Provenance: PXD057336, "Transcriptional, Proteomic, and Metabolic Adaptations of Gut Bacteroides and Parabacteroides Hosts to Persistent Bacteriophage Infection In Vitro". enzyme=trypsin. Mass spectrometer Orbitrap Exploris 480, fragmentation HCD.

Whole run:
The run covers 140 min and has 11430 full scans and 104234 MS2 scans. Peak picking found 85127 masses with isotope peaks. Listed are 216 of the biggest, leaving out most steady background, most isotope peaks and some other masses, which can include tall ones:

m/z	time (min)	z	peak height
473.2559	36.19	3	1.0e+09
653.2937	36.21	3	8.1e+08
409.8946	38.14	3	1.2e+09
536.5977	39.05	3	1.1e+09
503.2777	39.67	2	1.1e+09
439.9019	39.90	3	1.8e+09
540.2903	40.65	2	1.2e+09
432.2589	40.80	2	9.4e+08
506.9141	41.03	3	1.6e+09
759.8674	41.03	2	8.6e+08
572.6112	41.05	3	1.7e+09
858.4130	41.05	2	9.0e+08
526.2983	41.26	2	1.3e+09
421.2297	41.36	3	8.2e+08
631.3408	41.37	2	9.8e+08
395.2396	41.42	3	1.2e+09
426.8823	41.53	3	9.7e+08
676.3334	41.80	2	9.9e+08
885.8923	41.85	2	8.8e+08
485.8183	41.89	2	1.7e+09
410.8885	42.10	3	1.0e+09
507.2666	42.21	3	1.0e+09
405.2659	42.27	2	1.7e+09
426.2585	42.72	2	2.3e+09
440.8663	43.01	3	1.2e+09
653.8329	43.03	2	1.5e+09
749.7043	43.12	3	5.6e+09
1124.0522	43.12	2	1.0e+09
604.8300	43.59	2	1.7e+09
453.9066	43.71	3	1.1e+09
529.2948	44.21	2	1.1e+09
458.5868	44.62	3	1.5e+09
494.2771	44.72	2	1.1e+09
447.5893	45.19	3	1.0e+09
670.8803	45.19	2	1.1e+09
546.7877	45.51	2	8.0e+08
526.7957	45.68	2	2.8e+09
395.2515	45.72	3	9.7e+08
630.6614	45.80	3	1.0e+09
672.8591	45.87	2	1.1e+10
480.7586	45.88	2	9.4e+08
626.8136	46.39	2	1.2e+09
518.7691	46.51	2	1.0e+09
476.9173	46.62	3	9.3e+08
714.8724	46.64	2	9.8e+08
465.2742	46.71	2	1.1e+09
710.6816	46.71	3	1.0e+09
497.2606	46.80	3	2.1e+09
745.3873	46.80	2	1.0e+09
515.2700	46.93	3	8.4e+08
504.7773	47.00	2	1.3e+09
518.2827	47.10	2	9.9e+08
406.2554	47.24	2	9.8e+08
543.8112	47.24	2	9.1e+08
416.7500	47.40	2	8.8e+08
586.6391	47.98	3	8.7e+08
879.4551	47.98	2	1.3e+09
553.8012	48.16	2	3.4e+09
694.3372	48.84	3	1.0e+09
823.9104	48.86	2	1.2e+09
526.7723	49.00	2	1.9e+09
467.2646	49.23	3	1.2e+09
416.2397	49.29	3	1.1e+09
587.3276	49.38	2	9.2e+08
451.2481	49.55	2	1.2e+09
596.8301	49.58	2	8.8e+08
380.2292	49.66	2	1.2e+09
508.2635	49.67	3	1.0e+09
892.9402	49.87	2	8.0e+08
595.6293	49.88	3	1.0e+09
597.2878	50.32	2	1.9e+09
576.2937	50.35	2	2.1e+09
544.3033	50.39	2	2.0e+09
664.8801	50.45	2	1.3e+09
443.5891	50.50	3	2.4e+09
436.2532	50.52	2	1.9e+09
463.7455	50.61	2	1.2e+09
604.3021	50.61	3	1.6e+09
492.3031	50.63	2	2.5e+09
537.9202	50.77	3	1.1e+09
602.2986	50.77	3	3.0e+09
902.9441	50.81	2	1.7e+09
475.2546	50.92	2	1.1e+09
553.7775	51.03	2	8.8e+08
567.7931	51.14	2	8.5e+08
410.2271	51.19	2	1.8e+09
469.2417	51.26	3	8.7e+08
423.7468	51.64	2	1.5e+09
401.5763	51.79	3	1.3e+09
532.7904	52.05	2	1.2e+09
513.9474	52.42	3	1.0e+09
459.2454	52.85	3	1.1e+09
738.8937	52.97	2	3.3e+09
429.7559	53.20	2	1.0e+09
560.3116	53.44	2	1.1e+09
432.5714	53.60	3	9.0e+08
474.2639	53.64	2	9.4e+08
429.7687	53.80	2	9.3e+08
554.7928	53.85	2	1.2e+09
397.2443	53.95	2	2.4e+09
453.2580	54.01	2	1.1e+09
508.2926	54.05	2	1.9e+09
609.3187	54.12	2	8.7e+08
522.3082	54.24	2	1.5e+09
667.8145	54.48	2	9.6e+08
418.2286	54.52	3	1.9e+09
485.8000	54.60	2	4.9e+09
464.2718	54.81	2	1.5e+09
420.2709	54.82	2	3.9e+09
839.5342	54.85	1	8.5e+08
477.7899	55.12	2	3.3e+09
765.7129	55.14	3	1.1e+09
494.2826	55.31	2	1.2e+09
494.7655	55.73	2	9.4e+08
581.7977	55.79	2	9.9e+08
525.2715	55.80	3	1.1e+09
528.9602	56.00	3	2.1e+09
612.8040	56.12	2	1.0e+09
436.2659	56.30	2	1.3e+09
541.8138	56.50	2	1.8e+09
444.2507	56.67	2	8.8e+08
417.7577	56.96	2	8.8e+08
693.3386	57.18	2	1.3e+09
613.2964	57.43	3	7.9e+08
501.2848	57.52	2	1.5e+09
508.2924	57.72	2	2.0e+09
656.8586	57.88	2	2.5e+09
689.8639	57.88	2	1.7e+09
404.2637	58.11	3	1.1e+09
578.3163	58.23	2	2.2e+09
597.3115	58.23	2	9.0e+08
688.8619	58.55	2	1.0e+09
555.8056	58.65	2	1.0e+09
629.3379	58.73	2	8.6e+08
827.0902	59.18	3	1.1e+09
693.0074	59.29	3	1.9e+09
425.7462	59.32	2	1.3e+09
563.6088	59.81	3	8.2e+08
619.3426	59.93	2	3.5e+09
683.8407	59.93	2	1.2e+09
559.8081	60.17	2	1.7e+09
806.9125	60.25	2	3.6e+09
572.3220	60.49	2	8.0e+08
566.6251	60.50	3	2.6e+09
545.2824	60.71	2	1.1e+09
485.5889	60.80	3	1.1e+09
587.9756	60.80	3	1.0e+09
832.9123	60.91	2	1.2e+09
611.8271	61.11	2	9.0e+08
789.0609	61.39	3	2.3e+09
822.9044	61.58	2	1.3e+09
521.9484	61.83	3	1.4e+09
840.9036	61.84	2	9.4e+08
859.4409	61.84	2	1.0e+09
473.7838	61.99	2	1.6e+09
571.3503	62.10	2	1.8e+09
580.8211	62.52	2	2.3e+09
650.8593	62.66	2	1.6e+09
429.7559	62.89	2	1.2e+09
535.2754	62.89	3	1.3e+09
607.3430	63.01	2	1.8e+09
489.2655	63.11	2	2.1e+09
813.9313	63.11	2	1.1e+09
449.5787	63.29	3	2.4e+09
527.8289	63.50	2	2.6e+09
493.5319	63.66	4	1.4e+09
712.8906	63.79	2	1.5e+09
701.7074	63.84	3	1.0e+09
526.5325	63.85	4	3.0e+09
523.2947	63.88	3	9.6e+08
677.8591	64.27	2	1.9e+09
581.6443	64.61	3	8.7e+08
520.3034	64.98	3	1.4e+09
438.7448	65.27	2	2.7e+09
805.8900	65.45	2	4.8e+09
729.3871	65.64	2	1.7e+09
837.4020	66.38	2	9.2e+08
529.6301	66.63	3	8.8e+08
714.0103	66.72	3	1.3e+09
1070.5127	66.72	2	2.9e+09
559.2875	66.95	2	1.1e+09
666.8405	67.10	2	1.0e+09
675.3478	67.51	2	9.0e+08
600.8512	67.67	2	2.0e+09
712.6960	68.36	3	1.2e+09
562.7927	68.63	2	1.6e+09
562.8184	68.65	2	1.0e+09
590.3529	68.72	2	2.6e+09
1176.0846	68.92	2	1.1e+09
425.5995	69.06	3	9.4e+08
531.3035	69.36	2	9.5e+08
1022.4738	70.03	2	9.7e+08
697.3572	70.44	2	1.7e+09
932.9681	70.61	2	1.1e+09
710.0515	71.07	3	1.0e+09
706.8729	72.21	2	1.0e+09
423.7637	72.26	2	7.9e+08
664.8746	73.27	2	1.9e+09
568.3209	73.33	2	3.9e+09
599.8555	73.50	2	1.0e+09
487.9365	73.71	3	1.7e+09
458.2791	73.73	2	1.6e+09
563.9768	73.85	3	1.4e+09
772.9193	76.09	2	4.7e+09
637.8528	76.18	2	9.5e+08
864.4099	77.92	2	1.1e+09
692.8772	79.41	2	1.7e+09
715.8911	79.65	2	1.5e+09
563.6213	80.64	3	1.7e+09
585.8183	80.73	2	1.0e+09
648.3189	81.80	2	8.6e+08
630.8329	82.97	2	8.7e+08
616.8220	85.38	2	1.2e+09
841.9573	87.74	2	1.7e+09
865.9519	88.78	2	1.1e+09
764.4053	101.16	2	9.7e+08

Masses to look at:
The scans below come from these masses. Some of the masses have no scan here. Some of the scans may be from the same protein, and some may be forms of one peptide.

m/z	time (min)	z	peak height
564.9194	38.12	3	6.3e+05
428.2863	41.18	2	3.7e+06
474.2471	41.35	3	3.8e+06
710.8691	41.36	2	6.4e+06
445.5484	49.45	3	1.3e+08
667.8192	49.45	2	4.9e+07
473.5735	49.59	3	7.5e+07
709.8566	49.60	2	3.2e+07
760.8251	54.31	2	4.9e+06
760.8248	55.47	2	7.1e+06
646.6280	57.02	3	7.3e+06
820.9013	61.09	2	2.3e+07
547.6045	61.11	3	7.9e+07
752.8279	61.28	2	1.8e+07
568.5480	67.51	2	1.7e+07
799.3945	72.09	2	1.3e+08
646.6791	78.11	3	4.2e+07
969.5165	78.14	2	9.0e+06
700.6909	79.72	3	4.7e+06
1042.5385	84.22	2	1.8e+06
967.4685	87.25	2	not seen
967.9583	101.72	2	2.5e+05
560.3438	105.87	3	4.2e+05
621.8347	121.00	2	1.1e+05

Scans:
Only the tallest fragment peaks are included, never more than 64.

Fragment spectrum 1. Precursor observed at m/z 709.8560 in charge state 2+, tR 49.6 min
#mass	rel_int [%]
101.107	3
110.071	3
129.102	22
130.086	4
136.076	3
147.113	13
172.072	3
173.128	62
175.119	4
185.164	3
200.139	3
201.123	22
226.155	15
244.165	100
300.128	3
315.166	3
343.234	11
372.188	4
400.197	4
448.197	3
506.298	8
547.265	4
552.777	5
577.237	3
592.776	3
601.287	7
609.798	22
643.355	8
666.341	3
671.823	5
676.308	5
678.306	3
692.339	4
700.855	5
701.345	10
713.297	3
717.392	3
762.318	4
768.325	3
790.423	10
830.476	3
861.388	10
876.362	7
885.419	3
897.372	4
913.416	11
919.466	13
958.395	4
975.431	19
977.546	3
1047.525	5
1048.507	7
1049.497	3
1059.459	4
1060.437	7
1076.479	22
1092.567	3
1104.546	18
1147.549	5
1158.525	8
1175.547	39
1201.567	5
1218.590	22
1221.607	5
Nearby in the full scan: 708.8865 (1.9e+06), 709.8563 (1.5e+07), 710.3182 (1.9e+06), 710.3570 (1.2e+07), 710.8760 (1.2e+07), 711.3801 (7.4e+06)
Sequence: SLNGQEFHYVPK
Confidence in the match: near certain, 99%
From: DUF1460 domain-containing protein (DWW10_13775, A0A412Y4Q4, Bacteroides intestinalis)
Fragment assignments:
m/z 101.107: imm(K)
m/z 110.071: imm(H)
m/z 129.102: y(1)-H2O
m/z 130.086: y(1)-NH3
m/z 136.076: imm(Y)
m/z 147.113: y(1)
m/z 172.072: internal NG
m/z 173.128: a(2)
m/z 201.123: b(2)
m/z 226.155: y(2)-H2O
m/z 244.165: y(2)
m/z 300.128: internal NGQ
m/z 315.166: b(3)
m/z 343.234: y(3)
m/z 372.188: b(4)
m/z 400.197: internal HYV
m/z 448.197: internal FHY
m/z 506.298: y(4)
m/z 547.265: internal FHYV
m/z 552.777: y(9)²⁺
m/z 577.237: internal EFHY
m/z 601.287: y(10)-NH3²⁺
m/z 609.798: y(10)²⁺
m/z 643.355: y(5)
m/z 666.341: y(11)²⁺
m/z 700.855: precursor-H2O²⁺
m/z 701.345: precursor-NH3²⁺
m/z 790.423: y(6)
m/z 885.419: a(8)
m/z 913.416: b(8)
m/z 919.466: y(7)
m/z 1047.525: y(8)
m/z 1059.459: b(9)-NH3
m/z 1076.479: b(9)
m/z 1104.546: y(9)
m/z 1147.549: a(10)
m/z 1158.525: b(10)-NH3
m/z 1175.547: b(10)
m/z 1201.567: y(10)-NH3
m/z 1218.590: y(10)

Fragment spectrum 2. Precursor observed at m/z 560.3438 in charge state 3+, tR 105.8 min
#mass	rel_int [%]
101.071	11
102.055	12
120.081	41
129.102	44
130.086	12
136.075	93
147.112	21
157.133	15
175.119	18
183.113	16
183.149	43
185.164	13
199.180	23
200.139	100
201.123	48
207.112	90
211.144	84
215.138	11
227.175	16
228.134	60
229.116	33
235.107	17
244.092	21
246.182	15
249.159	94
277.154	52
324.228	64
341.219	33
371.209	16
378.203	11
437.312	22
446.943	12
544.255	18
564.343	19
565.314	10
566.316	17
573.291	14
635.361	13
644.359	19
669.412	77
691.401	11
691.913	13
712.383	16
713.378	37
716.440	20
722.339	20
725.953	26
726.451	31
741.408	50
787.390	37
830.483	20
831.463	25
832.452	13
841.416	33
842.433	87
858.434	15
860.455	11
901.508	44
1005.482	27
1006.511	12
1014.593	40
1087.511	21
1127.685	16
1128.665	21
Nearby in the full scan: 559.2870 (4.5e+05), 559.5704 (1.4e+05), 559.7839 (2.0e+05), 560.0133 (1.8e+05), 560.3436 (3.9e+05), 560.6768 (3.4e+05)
Sequence: none found

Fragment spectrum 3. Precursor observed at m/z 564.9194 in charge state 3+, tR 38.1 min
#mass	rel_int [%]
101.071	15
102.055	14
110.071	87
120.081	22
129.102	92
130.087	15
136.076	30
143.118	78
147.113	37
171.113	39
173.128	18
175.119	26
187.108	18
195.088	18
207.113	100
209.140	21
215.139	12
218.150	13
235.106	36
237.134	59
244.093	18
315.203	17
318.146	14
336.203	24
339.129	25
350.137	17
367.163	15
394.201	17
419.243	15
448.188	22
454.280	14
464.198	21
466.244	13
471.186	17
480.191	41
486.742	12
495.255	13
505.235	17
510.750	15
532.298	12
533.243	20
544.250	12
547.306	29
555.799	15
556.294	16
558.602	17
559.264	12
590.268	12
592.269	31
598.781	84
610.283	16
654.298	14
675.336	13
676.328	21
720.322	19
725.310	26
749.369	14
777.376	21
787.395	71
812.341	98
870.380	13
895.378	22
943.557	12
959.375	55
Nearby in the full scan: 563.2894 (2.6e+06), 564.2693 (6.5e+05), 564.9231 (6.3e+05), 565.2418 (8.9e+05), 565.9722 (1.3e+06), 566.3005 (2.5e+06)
Sequence: RAMIM[+15.9949]GM[+15.9949]SSEAGYEK
Confidence in the match: long shot, 35%
Lower-ranked matches: RAM[+15.9949]IMGM[+15.9949]SSEAGYEK, long shot, 20%
The peaks do not settle the modification site.
From: Elongation factor G (DWX27_15790, A0A3E4KYX4, Bacteroides intestinalis), if the peptide is right
Fragment assignments under the best match:
m/z 102.055: imm(E)
m/z 129.102: y(1)-H2O
m/z 130.087: y(1)-NH3
m/z 136.076: imm(Y)
m/z 147.113: y(1)
m/z 676.328: b(6)
m/z 870.380: y(8)
Probable second peptide in the scan: GLM[+15.9949]SDDYNAK (2+, m/z 565.25): b(2) 171.113, y(2) 218.150, b(3) 318.146, y(4) 495.255, y(5) 610.283, y(6) 725.310, y(7) 812.341, y(8) 959.375

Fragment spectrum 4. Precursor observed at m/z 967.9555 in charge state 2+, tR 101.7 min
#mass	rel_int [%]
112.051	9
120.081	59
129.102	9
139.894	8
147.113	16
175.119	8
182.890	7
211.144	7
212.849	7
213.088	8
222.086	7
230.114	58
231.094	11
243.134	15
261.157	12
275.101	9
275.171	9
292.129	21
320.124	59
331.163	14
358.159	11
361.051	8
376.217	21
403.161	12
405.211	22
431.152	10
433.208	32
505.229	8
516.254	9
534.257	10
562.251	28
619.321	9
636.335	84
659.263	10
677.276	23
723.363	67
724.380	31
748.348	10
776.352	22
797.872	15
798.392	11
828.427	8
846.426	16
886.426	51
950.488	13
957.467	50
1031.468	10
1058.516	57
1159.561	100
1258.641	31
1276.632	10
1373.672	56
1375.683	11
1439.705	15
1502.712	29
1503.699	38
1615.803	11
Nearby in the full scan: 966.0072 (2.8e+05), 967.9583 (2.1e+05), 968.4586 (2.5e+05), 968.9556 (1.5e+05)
Sequence: N[+0.9840]GFLEDVTTAYSPYTQK
Confidence in the match: near certain, 98%
From: DUF1460 domain-containing protein (DWW10_13775, A0A412Y4Q4, Bacteroides intestinalis)
Fragment assignments:
m/z 120.081: imm(F)
m/z 129.102: y(1)-H2O
m/z 147.113: y(1)
m/z 230.114: internal TQ
m/z 243.134: internal LE
m/z 261.157: internal FL
m/z 275.171: y(2)
m/z 292.129: a(3)
m/z 320.124: b(3)
m/z 358.159: internal LED
m/z 376.217: y(3)
m/z 405.211: a(4)
m/z 433.208: b(4)
m/z 505.229: internal FLED
m/z 534.257: a(5)
m/z 562.251: b(5)
m/z 619.321: y(5)-NH3
m/z 636.335: y(5)
m/z 659.263: b(6)-H2O
m/z 677.276: b(6)
m/z 723.363: y(6)
m/z 748.348: a(7)
m/z 776.352: b(7)
m/z 886.426: y(7)
m/z 957.467: y(8)
m/z 1031.468: b(10)-H2O
m/z 1058.516: y(9)
m/z 1159.561: y(10)
m/z 1258.641: y(11)
m/z 1373.672: y(12)
m/z 1502.712: y(13)
m/z 1615.803: y(14)

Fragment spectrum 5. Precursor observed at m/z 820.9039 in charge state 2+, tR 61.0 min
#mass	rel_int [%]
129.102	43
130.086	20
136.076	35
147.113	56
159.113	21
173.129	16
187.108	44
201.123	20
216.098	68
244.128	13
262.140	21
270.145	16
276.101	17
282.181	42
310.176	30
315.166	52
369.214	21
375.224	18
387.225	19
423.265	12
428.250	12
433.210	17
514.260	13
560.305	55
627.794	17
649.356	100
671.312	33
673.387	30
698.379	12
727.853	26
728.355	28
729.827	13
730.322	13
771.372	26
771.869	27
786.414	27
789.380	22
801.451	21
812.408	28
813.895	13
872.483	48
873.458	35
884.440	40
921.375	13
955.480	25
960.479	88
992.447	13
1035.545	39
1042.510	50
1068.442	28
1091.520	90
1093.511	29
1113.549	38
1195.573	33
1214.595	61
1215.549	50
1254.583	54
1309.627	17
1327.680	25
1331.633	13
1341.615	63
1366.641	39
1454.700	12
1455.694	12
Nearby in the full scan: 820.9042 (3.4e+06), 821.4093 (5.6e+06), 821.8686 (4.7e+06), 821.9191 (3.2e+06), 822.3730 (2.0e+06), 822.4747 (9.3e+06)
Sequence: VSLSYMSSHPELYK
Confidence in the match: near certain, 99%
From: DUF1460 domain-containing protein (DWW10_13775, A0A412Y4Q4, Bacteroides intestinalis)
Fragment assignments:
m/z 129.102: y(1)-H2O
m/z 130.086: y(1)-NH3
m/z 136.076: imm(Y)
m/z 147.113: y(1)
m/z 159.113: a(2)
m/z 173.129: internal SL-CO
m/z 187.108: b(2)
m/z 201.123: internal SL
m/z 282.181: b(3)-H2O
m/z 310.176: y(2)
m/z 369.214: b(4)-H2O
m/z 387.225: b(4)
m/z 423.265: y(3)
m/z 627.794: y(10)²⁺
m/z 649.356: y(5)
m/z 671.312: y(11)²⁺
m/z 727.853: y(12)²⁺
m/z 728.355: y(12)²⁺ M+1
m/z 771.372: y(13)²⁺
m/z 771.869: y(13)²⁺ M+1
m/z 786.414: y(6)
m/z 960.479: y(8)
m/z 992.447: b(9)
m/z 1091.520: y(9)
m/z 1254.583: y(10)
m/z 1331.633: b(12)
m/z 1341.615: y(11)
m/z 1454.700: y(12)
m/z 1455.694: y(12) M+1

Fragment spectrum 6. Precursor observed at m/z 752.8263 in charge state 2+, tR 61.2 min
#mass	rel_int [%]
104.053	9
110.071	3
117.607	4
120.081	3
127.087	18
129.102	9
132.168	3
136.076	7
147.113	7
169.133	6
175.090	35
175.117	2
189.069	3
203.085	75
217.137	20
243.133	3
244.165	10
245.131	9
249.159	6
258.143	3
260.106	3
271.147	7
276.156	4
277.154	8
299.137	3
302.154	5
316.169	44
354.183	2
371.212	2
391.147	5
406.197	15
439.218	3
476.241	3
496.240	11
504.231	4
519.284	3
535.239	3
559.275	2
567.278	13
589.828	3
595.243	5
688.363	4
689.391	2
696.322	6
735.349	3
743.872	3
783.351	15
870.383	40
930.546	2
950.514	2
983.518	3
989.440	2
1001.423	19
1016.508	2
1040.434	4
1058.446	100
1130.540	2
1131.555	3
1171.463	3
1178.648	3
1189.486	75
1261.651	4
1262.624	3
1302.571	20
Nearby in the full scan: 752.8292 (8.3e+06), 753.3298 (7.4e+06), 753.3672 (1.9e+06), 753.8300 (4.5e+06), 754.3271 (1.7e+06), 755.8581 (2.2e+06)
Sequence: AMIMGMSSEAGYEK
Confidence in the match: near certain, 99%
From: Elongation factor G (DWX27_15790, A0A3E4KYX4, Bacteroides intestinalis)
Fragment assignments:
m/z 104.053: imm(M)
m/z 129.102: y(1)-H2O
m/z 136.076: imm(Y)
m/z 147.113: y(1)
m/z 175.090: a(2)
m/z 189.069: internal MG
m/z 203.085: b(2)
m/z 217.137: internal MI-CO
m/z 245.131: internal MI
m/z 258.143: y(2)-H2O
m/z 276.156: y(2)
m/z 302.154: internal IMG
m/z 316.169: b(3)
m/z 439.218: y(3)
m/z 496.240: y(4)
m/z 504.231: b(5)
m/z 567.278: y(5)
m/z 595.243: y(11)²⁺
m/z 696.322: y(6)
m/z 783.351: y(7)
m/z 870.383: y(8)
m/z 1001.423: y(9)
m/z 1040.434: y(10)-H2O
m/z 1058.446: y(10)
m/z 1189.486: y(11)
m/z 1302.571: y(12)

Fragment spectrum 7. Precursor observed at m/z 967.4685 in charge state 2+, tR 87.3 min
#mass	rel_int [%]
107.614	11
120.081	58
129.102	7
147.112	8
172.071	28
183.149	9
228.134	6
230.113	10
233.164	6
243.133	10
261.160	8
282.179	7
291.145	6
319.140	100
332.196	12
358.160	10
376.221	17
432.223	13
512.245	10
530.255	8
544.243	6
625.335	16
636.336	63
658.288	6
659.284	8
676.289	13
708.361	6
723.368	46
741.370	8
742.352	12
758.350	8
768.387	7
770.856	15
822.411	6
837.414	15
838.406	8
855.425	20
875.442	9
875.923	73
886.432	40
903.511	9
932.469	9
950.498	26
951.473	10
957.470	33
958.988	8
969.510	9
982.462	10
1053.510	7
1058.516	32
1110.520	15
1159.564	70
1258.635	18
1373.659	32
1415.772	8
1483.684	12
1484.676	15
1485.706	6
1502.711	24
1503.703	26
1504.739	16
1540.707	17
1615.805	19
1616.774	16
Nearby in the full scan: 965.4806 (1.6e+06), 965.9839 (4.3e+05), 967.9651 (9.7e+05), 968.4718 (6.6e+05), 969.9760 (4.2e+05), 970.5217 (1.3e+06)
Against scan 4, this peptide measures about 0.97 Da lighter. Shared peaks include scan 4's y(7), y(8), y(9), y(10), y(11), y(12), y(13) and y(14). Shifted by that mass: scan 4's b(4) to 432.223, b(6) to 676.289.
Sequence: NGFLEDVTTAYSPYTQK
Confidence in the match: very likely, 90%
From: DUF1460 domain-containing protein (DWW10_13775, A0A412Y4Q4, Bacteroides intestinalis)
Fragment assignments:
m/z 120.081: imm(F)
m/z 129.102: y(1)-H2O
m/z 147.112: y(1)
m/z 172.071: b(2)
m/z 230.113: internal TQ
m/z 233.164: internal FL-CO
m/z 243.133: internal LE
m/z 261.160: internal FL
m/z 291.145: a(3)
m/z 319.140: b(3)
m/z 358.160: internal LED
m/z 376.221: y(3)
m/z 432.223: b(4)
m/z 544.243: b(5)-NH3
m/z 636.336: y(5)
m/z 658.288: b(6)-H2O
m/z 676.289: b(6)
m/z 723.368: y(6)
m/z 886.432: y(7)
m/z 957.470: y(8)
m/z 1058.516: y(9)
m/z 1159.564: y(10)
m/z 1258.635: y(11)
m/z 1373.659: y(12)
m/z 1484.676: y(13)-H2O
m/z 1502.711: y(13)
m/z 1503.703: y(13) M+1
m/z 1540.707: b(14)-H2O
m/z 1615.805: y(14)

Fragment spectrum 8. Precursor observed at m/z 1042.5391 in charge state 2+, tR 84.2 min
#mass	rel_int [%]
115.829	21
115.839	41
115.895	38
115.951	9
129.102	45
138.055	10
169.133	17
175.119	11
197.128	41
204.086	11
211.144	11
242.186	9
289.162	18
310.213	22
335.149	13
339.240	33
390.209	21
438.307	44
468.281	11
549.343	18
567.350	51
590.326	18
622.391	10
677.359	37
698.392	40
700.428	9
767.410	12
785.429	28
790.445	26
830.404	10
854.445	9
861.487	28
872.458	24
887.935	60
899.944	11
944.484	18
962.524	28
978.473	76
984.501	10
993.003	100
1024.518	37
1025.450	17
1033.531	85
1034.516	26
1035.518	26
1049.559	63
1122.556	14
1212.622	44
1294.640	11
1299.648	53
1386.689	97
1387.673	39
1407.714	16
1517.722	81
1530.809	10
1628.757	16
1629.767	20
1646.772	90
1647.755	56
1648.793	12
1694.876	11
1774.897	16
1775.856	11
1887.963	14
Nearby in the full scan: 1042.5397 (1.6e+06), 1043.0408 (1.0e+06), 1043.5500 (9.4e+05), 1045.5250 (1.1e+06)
Sequence: VPLKEMSSYSTALSSLTGGR
Confidence in the match: near certain, 99%
From: Elongation factor G (DWX27_15790, A0A3E4KYX4, Bacteroides intestinalis)
Fragment assignments:
m/z 169.133: a(2)
m/z 175.119: y(1)
m/z 197.128: b(2)
m/z 211.144: internal PL
m/z 242.186: internal LK
m/z 289.162: y(3)
m/z 310.213: b(3)
m/z 339.240: internal PLK
m/z 390.209: y(4)
m/z 438.307: b(4)
m/z 468.281: internal PLKE
m/z 549.343: b(5)-H2O
m/z 567.350: b(5)
m/z 590.326: y(6)
m/z 677.359: y(7)
m/z 698.392: b(6)
m/z 767.410: b(7)-H2O
m/z 785.429: b(7)
m/z 790.445: y(8)
m/z 854.445: b(8)-H2O
m/z 861.487: y(9)
m/z 872.458: b(8)
m/z 887.935: y(17)²⁺
m/z 944.484: y(18)²⁺
m/z 962.524: y(10)
m/z 984.501: y(19)-NH3²⁺
m/z 993.003: y(19)²⁺
m/z 1033.531: precursor-H2O²⁺
m/z 1035.518: b(9)
m/z 1049.559: y(11)
m/z 1122.556: b(10)
m/z 1212.622: y(12)
m/z 1294.640: b(12)
m/z 1299.648: y(13)
m/z 1386.689: y(14)
m/z 1407.714: b(13)
m/z 1517.722: y(15)
m/z 1628.757: y(16)-H2O
m/z 1629.767: y(16)-H2O M+1
m/z 1646.772: y(16)
m/z 1694.876: b(16)
m/z 1887.963: y(18)

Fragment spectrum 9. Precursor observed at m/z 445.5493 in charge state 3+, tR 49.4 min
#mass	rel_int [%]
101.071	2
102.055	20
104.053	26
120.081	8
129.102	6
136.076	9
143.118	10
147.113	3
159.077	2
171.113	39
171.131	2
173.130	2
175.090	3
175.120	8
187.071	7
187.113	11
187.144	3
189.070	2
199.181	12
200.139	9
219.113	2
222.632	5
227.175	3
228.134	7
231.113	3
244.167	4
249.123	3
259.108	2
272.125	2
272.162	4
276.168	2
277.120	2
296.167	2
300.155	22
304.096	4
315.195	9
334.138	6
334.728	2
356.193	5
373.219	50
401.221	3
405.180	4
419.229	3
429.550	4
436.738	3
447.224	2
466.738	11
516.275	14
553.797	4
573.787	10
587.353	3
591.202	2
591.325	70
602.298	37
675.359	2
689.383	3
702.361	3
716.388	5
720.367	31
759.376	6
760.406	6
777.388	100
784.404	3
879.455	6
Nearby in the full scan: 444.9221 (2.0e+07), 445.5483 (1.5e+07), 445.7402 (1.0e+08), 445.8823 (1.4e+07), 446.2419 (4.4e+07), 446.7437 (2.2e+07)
Sequence: MGDVMGDLQGRR
Confidence in the match: near certain, 99%
From: Elongation factor G (DWX27_15790, A0A3E4KYX4, Bacteroides intestinalis)
Fragment assignments:
m/z 101.071: imm(Q)
m/z 104.053: imm(M)
m/z 175.120: y(1)
m/z 189.070: b(2)
m/z 304.096: b(3)
m/z 315.195: y(5)²⁺
m/z 401.221: y(7)²⁺
m/z 466.738: y(8)²⁺
m/z 516.275: y(9)²⁺
m/z 573.787: y(10)²⁺
m/z 602.298: y(11)²⁺
m/z 784.404: y(7)-NH3

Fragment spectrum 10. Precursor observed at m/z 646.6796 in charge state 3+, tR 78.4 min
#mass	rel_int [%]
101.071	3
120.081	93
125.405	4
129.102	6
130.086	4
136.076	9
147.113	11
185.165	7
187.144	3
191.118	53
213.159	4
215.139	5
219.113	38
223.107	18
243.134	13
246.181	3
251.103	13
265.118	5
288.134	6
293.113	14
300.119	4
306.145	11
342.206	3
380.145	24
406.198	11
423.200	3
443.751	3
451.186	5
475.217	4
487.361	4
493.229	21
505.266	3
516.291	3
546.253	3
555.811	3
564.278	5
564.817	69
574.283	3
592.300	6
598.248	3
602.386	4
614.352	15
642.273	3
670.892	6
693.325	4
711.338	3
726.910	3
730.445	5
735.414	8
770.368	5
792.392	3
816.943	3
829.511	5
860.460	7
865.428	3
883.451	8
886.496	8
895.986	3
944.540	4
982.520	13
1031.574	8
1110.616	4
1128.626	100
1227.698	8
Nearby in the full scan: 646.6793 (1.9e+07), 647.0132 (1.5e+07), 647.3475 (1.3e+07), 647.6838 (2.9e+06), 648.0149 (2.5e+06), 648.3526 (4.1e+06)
Sequence: FASYELVPSDVQDKLVK
Confidence in the match: near certain, 99%
From: Elongation factor G (DWX27_15790, A0A3E4KYX4, Bacteroides intestinalis)
Fragment assignments:
m/z 101.071: imm(Q)
m/z 120.081: imm(F)
m/z 129.102: y(1)-H2O
m/z 130.086: y(1)-NH3
m/z 136.076: imm(Y)
m/z 147.113: y(1)
m/z 185.165: internal LV-CO
m/z 191.118: a(2)
m/z 213.159: internal LV
m/z 215.139: internal EL-CO
m/z 219.113: b(2)
m/z 223.107: internal SY-CO
m/z 243.134: internal EL
m/z 246.181: y(2)
m/z 251.103: internal SY
m/z 265.118: internal YE-CO
m/z 288.134: b(3)-H2O
m/z 293.113: internal YE
m/z 300.119: internal PSD
m/z 306.145: b(3)
m/z 380.145: internal SYE
m/z 406.198: internal YEL
m/z 451.186: internal ASYE
m/z 487.361: y(4)
m/z 493.229: internal SYEL
m/z 505.266: internal YELV
m/z 516.291: y(9)²⁺
m/z 555.811: y(10)-H2O²⁺
m/z 564.817: y(10)²⁺
m/z 598.248: b(5)
m/z 602.386: y(5)
m/z 614.352: y(11)²⁺
m/z 642.273: internal PSDVQD
m/z 670.892: y(12)²⁺
m/z 693.325: b(6)-H2O
m/z 711.338: b(6)
m/z 730.445: y(6)
m/z 735.414: y(13)²⁺
m/z 792.392: b(7)-H2O
m/z 816.943: y(14)²⁺
m/z 829.511: y(7)
m/z 860.460: y(15)²⁺
m/z 895.986: y(16)²⁺
m/z 944.540: y(8)
m/z 1031.574: y(9)
m/z 1110.616: y(10)-H2O
m/z 1128.626: y(10)
m/z 1227.698: y(11)

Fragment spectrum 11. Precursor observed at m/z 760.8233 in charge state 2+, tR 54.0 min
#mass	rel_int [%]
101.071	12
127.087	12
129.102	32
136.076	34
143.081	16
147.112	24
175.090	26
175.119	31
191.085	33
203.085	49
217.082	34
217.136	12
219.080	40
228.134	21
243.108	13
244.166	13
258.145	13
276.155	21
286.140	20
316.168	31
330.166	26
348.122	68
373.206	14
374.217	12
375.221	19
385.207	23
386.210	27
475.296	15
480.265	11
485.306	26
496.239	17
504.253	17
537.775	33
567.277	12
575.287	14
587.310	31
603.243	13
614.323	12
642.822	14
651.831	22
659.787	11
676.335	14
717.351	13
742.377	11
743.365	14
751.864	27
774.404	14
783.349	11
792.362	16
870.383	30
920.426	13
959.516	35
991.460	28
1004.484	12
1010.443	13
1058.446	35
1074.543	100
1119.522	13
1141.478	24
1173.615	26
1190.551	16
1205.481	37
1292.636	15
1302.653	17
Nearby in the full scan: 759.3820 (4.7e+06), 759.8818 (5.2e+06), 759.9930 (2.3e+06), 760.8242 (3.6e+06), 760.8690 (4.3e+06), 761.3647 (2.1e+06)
Compared with scan 6, the neutral mass is about 15.99 Da heavier. The peaks in common include that scan's b(3), y(1), y(2), y(4), y(5), y(7), y(8) and y(10). Moved by the same mass, divided by the ion's charge: that scan's y(11) to 1205.481, y(11)²⁺ to 603.243.
Sequence: AMIM[+15.9949]GMSSEAGYEK
Confidence in the match: near certain, 98%
From: Elongation factor G (DWX27_15790, A0A3E4KYX4, Bacteroides intestinalis)
Fragment assignments:
m/z 129.102: y(1)-H2O
m/z 136.076: imm(Y)
m/z 147.112: y(1)
m/z 175.090: a(2)
m/z 203.085: b(2)
m/z 258.145: y(2)-H2O
m/z 276.155: y(2)
m/z 316.168: b(3)
m/z 496.239: y(4)
m/z 567.277: y(5)
m/z 603.243: y(11)²⁺
m/z 659.787: y(12)²⁺
m/z 783.349: y(7)
m/z 870.383: y(8)
m/z 1058.446: y(10)
m/z 1141.478: y(11)-CH4SO
m/z 1205.481: y(11)

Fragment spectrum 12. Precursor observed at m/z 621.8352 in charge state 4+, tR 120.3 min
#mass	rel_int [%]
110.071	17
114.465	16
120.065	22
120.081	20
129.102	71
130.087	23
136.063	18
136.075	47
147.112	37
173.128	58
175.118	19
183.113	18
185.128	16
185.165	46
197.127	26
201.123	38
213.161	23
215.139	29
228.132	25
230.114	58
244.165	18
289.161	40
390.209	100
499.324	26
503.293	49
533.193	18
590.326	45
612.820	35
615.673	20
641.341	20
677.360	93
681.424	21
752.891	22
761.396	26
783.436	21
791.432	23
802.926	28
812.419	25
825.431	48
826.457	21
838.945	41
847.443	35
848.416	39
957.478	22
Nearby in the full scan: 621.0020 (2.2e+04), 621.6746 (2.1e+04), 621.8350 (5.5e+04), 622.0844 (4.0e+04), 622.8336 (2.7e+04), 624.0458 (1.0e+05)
Sequence: LSAKVPLKEMSSYSTALSSLTGGR selected as M+1
Confidence in the match: likely, 70%
Lower-ranked matches: LSAKVPLKEM[+15.9949]ASYSTALSSLTGGR selected as M+1, long shot, 20%
The evidence is split between these peptides.
From: Elongation factor G (DWX27_15790, A0A3E4KYX4, Bacteroides intestinalis), if the peptide is right
Fragment assignments under the best match:
m/z 136.075: imm(Y)
m/z 173.128: a(2)
m/z 175.118: y(1)
m/z 183.113: b(2)-H2O
m/z 185.128: internal AL
m/z 197.127: internal VP
m/z 201.123: b(2)
m/z 215.139: internal LT
m/z 244.165: a(3)
m/z 289.161: y(3)
m/z 390.209: y(4)
m/z 499.324: b(5)
m/z 503.293: y(5)
m/z 590.326: y(6)
m/z 677.360: y(7)
m/z 752.891: b(14)-NH3²⁺
m/z 761.396: b(14)²⁺
m/z 802.926: b(15)-H2O²⁺
m/z 847.443: b(16)²⁺

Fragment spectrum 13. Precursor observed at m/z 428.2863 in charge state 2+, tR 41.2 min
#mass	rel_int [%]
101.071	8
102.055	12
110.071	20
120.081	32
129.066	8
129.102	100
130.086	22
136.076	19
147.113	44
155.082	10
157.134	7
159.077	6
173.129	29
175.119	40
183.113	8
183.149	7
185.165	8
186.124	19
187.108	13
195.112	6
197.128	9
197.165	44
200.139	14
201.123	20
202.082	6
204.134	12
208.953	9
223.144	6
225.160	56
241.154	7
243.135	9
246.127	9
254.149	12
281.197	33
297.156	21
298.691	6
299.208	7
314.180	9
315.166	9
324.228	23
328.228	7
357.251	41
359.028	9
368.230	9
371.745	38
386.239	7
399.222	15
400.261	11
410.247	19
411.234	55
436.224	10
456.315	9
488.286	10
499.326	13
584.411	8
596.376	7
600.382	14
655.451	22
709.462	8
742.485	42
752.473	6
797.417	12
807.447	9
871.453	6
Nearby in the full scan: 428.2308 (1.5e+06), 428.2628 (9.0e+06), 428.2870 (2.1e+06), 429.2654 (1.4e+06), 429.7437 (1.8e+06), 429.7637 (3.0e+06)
Sequence: LSAKVPLK
Confidence in the match: near certain, 99%
From: Elongation factor G (DWX27_15790, A0A3E4KYX4, Bacteroides intestinalis)
Fragment assignments:
m/z 129.102: y(1)-H2O
m/z 130.086: y(1)-NH3
m/z 147.113: y(1)
m/z 173.129: a(2)
m/z 183.113: b(2)-H2O
m/z 201.123: b(2)
m/z 254.149: b(3)-H2O
m/z 298.691: b(6)²⁺
m/z 299.208: internal AKV
m/z 328.228: y(6)²⁺
m/z 357.251: y(3)
m/z 371.745: y(7)²⁺
m/z 386.239: internal SAKV
m/z 456.315: y(4)
m/z 499.326: b(5)
m/z 584.411: y(5)
m/z 596.376: b(6)
m/z 655.451: y(6)
m/z 709.462: b(7)
m/z 742.485: y(7)

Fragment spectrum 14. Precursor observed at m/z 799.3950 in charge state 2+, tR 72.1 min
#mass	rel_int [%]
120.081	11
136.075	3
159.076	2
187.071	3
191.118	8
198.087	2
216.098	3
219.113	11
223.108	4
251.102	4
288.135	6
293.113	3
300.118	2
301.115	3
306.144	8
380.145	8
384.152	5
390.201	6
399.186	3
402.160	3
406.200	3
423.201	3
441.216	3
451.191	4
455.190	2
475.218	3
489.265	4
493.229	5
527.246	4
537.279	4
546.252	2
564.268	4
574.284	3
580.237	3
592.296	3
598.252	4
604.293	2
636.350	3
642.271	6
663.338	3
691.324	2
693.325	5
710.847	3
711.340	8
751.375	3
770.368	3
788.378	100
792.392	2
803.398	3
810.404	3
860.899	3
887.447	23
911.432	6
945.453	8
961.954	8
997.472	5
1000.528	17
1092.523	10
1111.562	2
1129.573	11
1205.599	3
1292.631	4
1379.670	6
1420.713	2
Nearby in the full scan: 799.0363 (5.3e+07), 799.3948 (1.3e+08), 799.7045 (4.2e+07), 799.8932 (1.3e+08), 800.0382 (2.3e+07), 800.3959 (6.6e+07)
Relative to scan 10, the neutral mass is about 340.24 Da lighter. The peaks in common include scan 10's b(2), b(3), b(5) and b(6). Moved by the same mass: that scan's y(6) to 390.201 (y(3) here), y(7) to 489.265 (y(4) here), y(8) to 604.293 (y(5) here), y(9) to 691.324 (y(6) here), y(10) to 788.378 (y(7) here).
Sequence: FASYELVPSDVQDK
Confidence in the match: near certain, 99%
From: Elongation factor G (DWX27_15790, A0A3E4KYX4, Bacteroides intestinalis)
Fragment assignments:
m/z 120.081: imm(F)
m/z 136.075: imm(Y)
m/z 159.076: internal AS
m/z 191.118: a(2)
m/z 219.113: b(2)
m/z 223.108: internal SY-CO
m/z 251.102: internal SY
m/z 288.135: b(3)-H2O
m/z 293.113: internal YE
m/z 300.118: internal PSD
m/z 306.144: b(3)
m/z 380.145: internal SYE
m/z 390.201: y(3)
m/z 399.186: internal VPSD
m/z 406.200: internal YEL
m/z 489.265: y(4)
m/z 493.229: internal SYEL
m/z 527.246: internal PSDVQ
m/z 580.237: b(5)-H2O
m/z 598.252: b(5)
m/z 604.293: y(5)
m/z 642.271: internal PSDVQD
m/z 691.324: y(6)
m/z 693.325: b(6)-H2O
m/z 711.340: b(6)
m/z 770.368: y(7)-H2O
m/z 788.378: y(7)
m/z 792.392: b(7)-H2O
m/z 810.404: b(7)
m/z 887.447: y(8)
m/z 1000.528: y(9)
m/z 1111.562: y(10)-H2O
m/z 1129.573: y(10)
m/z 1292.631: y(11)
m/z 1379.670: y(12)
Probable second peptide in the scan: ADNTATTDNASQIFGHDVFTNR (3+, m/z 799.04): b(2) 187.071, b(3) 301.115, b(4) 402.160, y(4) 537.279, y(5) 636.350, y(6) 751.375, y(8) 945.453, y(9) 1092.523, y(10) 1205.599

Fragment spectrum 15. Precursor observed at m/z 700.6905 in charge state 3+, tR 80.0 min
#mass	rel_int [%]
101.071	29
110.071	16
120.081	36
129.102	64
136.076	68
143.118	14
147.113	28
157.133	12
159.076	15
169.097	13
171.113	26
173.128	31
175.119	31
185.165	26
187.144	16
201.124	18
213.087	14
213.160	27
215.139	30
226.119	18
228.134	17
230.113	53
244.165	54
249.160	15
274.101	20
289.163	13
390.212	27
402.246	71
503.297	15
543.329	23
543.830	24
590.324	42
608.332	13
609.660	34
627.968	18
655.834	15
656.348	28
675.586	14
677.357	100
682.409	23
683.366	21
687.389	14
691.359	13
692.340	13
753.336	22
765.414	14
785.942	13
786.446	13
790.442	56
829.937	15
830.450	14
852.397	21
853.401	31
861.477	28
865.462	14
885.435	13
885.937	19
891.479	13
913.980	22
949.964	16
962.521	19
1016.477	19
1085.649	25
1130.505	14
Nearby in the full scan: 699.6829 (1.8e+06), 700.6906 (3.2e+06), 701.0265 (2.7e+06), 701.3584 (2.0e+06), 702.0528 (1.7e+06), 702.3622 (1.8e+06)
Relative to scan 8, the neutral mass is about 15.99 Da heavier. Recurring here: that scan's y(1), y(3), y(4), y(6), y(7), y(8), y(9) and y(10).
Sequence: VPLKEM[+15.9949]SSYSTALSSLTGGR
Confidence in the match: very likely, 90%
From: Elongation factor G (DWX27_15790, A0A3E4KYX4, Bacteroides intestinalis)
Fragment assignments:
m/z 136.076: imm(Y)
m/z 175.119: y(1)
m/z 289.163: y(3)
m/z 390.212: y(4)
m/z 503.297: y(5)
m/z 590.324: y(6)
m/z 677.357: y(7)
m/z 790.442: y(8)
m/z 861.477: y(9)
m/z 962.521: y(10)

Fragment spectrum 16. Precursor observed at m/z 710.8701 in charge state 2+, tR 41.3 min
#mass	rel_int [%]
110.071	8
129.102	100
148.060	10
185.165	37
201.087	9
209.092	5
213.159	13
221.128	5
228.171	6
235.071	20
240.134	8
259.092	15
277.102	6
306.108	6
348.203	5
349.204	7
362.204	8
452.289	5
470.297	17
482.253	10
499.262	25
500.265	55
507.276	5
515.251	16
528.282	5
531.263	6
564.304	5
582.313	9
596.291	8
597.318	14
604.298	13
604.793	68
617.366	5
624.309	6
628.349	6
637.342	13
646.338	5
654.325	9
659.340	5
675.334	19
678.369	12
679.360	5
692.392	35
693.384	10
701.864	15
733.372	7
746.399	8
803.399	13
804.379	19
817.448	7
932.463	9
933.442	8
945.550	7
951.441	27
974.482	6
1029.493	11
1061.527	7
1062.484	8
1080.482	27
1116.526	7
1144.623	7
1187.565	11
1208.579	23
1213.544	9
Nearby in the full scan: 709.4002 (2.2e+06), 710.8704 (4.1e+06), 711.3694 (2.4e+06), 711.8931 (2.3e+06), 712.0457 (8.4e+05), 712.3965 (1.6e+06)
Sequence: LVKEFEAKQAEE
Confidence in the match: near certain, 99%
From: Elongation factor G (DWX27_15790, A0A3E4KYX4, Bacteroides intestinalis)
Fragment assignments:
m/z 148.060: y(1)
m/z 185.165: a(2)
m/z 201.087: internal EA
m/z 213.159: b(2)
m/z 228.171: internal VK
m/z 259.092: y(2)-H2O
m/z 277.102: y(2)
m/z 452.289: b(4)-H2O
m/z 470.297: b(4)
m/z 564.304: b(10)-NH3²⁺
m/z 604.298: y(5)
m/z 604.793: y(10)²⁺
m/z 617.366: b(5)
m/z 637.342: b(11)²⁺
m/z 654.325: y(11)²⁺
m/z 675.334: y(6)
m/z 701.864: precursor-H2O²⁺
m/z 746.399: b(6)
m/z 804.379: y(7)
m/z 817.448: b(7)
m/z 933.442: y(8)-H2O
m/z 945.550: b(8)
m/z 951.441: y(8)
m/z 1062.484: y(9)-H2O
m/z 1080.482: y(9)
m/z 1144.623: b(10)
m/z 1208.579: y(10)

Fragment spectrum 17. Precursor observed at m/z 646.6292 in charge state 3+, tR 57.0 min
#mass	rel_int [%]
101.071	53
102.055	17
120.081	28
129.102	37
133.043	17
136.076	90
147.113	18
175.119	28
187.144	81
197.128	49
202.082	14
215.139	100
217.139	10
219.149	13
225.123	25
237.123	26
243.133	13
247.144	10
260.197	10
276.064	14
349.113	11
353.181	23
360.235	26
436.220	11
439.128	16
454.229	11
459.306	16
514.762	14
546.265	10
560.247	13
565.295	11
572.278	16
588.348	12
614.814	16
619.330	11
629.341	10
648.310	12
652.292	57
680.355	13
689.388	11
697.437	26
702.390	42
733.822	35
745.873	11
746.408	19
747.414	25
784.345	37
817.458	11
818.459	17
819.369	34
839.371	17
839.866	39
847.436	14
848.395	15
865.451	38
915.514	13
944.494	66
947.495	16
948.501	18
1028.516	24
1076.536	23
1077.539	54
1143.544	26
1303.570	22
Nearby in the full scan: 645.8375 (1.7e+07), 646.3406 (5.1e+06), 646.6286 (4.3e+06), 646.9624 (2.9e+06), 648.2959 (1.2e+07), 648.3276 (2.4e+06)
Sequence: ELQTYC[+57.0215]DYYNEVGKR
Confidence in the match: near certain, 99%
From: Inosose dehydratase (iolE, A0A6N2WUJ8, Bacteroides intestinalis)
Fragment assignments:
m/z 101.071: imm(Q)
m/z 102.055: a(1)
m/z 133.043: imm(C(cam))
m/z 136.076: imm(Y)
m/z 175.119: y(1)
m/z 215.139: a(2)
m/z 225.123: b(2)-H2O
m/z 243.133: b(2)
m/z 276.064: internal C[+57.0215]D
m/z 353.181: b(3)-H2O
m/z 360.235: y(3)
m/z 439.128: internal YC[+57.0215]D
m/z 454.229: b(4)-H2O
m/z 459.306: y(4)
m/z 514.762: y(8)²⁺
m/z 572.278: y(9)²⁺
m/z 588.348: y(5)
m/z 652.292: y(10)²⁺
m/z 702.390: y(6)
m/z 733.822: y(11)²⁺
m/z 784.345: y(12)²⁺
m/z 839.371: y(13)-H2O²⁺
m/z 839.866: y(13)-NH3²⁺
m/z 847.436: y(7)-H2O
m/z 865.451: y(7)
m/z 1028.516: y(8)
m/z 1143.544: y(9)
m/z 1303.570: y(10)

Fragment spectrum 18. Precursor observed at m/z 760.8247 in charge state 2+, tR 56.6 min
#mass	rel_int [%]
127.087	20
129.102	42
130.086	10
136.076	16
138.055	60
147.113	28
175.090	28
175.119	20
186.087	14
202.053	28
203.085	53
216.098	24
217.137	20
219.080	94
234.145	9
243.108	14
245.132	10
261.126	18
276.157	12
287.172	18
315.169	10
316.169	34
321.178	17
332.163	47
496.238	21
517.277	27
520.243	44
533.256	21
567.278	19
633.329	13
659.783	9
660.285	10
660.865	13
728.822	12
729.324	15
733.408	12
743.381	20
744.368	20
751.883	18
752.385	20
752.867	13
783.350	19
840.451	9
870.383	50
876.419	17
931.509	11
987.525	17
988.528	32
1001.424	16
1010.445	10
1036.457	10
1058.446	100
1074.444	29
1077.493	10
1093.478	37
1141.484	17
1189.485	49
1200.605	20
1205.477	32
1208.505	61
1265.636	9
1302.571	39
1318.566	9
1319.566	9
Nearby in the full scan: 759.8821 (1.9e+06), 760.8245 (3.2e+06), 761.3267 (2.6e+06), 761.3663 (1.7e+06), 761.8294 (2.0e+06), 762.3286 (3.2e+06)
The same precursor as scan 11, but 3 min later. A modification may sit on another residue here, which would move the fragments between the two sites. Recurring here: that scan's y(1), y(2), y(4), y(5), y(7), y(8) and y(10).
Sequence: AM[+15.9949]IMGMSSEAGYEK
Confidence in the match: very likely, 95%
From: Elongation factor G (DWX27_15790, A0A3E4KYX4, Bacteroides intestinalis)
Fragment assignments:
m/z 129.102: y(1)-H2O
m/z 130.086: y(1)-NH3
m/z 136.076: imm(Y)
m/z 147.113: y(1)
m/z 219.080: b(2)
m/z 276.157: y(2)
m/z 332.163: b(3)
m/z 496.238: y(4)
m/z 567.278: y(5)
m/z 728.822: precursor-CH4SO²⁺
m/z 729.324: precursor-CH4SO²⁺ M+1
m/z 783.350: y(7)
m/z 870.383: y(8)
m/z 1001.424: y(9)
m/z 1058.446: y(10)
m/z 1189.485: y(11)
m/z 1302.571: y(12)

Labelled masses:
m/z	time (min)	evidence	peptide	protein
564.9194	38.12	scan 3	RAMIM[+15.9949]GM[+15.9949]SSEAGYEK (only a guess)	Elongation factor G (A0A3E4KYX4), if the peptide is right
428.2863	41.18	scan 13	LSAKVPLK	Elongation factor G (A0A3E4KYX4)
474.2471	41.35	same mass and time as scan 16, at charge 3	LVKEFEAKQAEE	Elongation factor G (A0A3E4KYX4)
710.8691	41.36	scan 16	LVKEFEAKQAEE	Elongation factor G (A0A3E4KYX4)
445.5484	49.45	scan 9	MGDVMGDLQGRR	Elongation factor G (A0A3E4KYX4)
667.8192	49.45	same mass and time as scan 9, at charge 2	MGDVMGDLQGRR	Elongation factor G (A0A3E4KYX4)
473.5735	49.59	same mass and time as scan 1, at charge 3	SLNGQEFHYVPK	DUF1460 domain-containing protein (A0A412Y4Q4)
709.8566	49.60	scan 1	SLNGQEFHYVPK	DUF1460 domain-containing protein (A0A412Y4Q4)
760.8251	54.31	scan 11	AMIM[+15.9949]GMSSEAGYEK	Elongation factor G (A0A3E4KYX4)
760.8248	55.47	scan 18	AM[+15.9949]IMGMSSEAGYEK	Elongation factor G (A0A3E4KYX4)
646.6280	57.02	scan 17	ELQTYC[+57.0215]DYYNEVGKR	iolE
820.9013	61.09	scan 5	VSLSYMSSHPELYK	DUF1460 domain-containing protein (A0A412Y4Q4)
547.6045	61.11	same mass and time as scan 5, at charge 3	VSLSYMSSHPELYK	DUF1460 domain-containing protein (A0A412Y4Q4)
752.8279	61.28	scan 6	AMIMGMSSEAGYEK	Elongation factor G (A0A3E4KYX4)
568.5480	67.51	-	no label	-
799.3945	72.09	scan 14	FASYELVPSDVQDK	Elongation factor G (A0A3E4KYX4)
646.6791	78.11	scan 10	FASYELVPSDVQDKLVK	Elongation factor G (A0A3E4KYX4)
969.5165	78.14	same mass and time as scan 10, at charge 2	FASYELVPSDVQDKLVK	Elongation factor G (A0A3E4KYX4)
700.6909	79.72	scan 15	VPLKEM[+15.9949]SSYSTALSSLTGGR	Elongation factor G (A0A3E4KYX4)
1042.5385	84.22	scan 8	VPLKEMSSYSTALSSLTGGR	Elongation factor G (A0A3E4KYX4)
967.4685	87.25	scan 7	NGFLEDVTTAYSPYTQK	DUF1460 domain-containing protein (A0A412Y4Q4)
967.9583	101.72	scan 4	N[+0.9840]GFLEDVTTAYSPYTQK	DUF1460 domain-containing protein (A0A412Y4Q4)
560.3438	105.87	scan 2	no label	-
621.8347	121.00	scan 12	LSAKVPLKEMSSYSTALSSLTGGR selected as M+1 (uncertain)	Elongation factor G (A0A3E4KYX4), if the peptide is right

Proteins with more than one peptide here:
- Scans 1, 4, 5 and 7: 3 peptides of DUF1460 domain-containing protein (DWW10_13775, A0A412Y4Q4, Bacteroides intestinalis). These scans cover residues 122-152 and 170-181 of its 261 residues.
- Scans 6, 8, 9, 10, 11, 13, 14, 15, 16 and 18: 7 peptides of Elongation factor G (DWX27_15790, A0A3E4KYX4, Bacteroides intestinalis). These scans cover residues 637-686 and 693-718 of its 718 residues. Scans 3 and 12 may belong here too.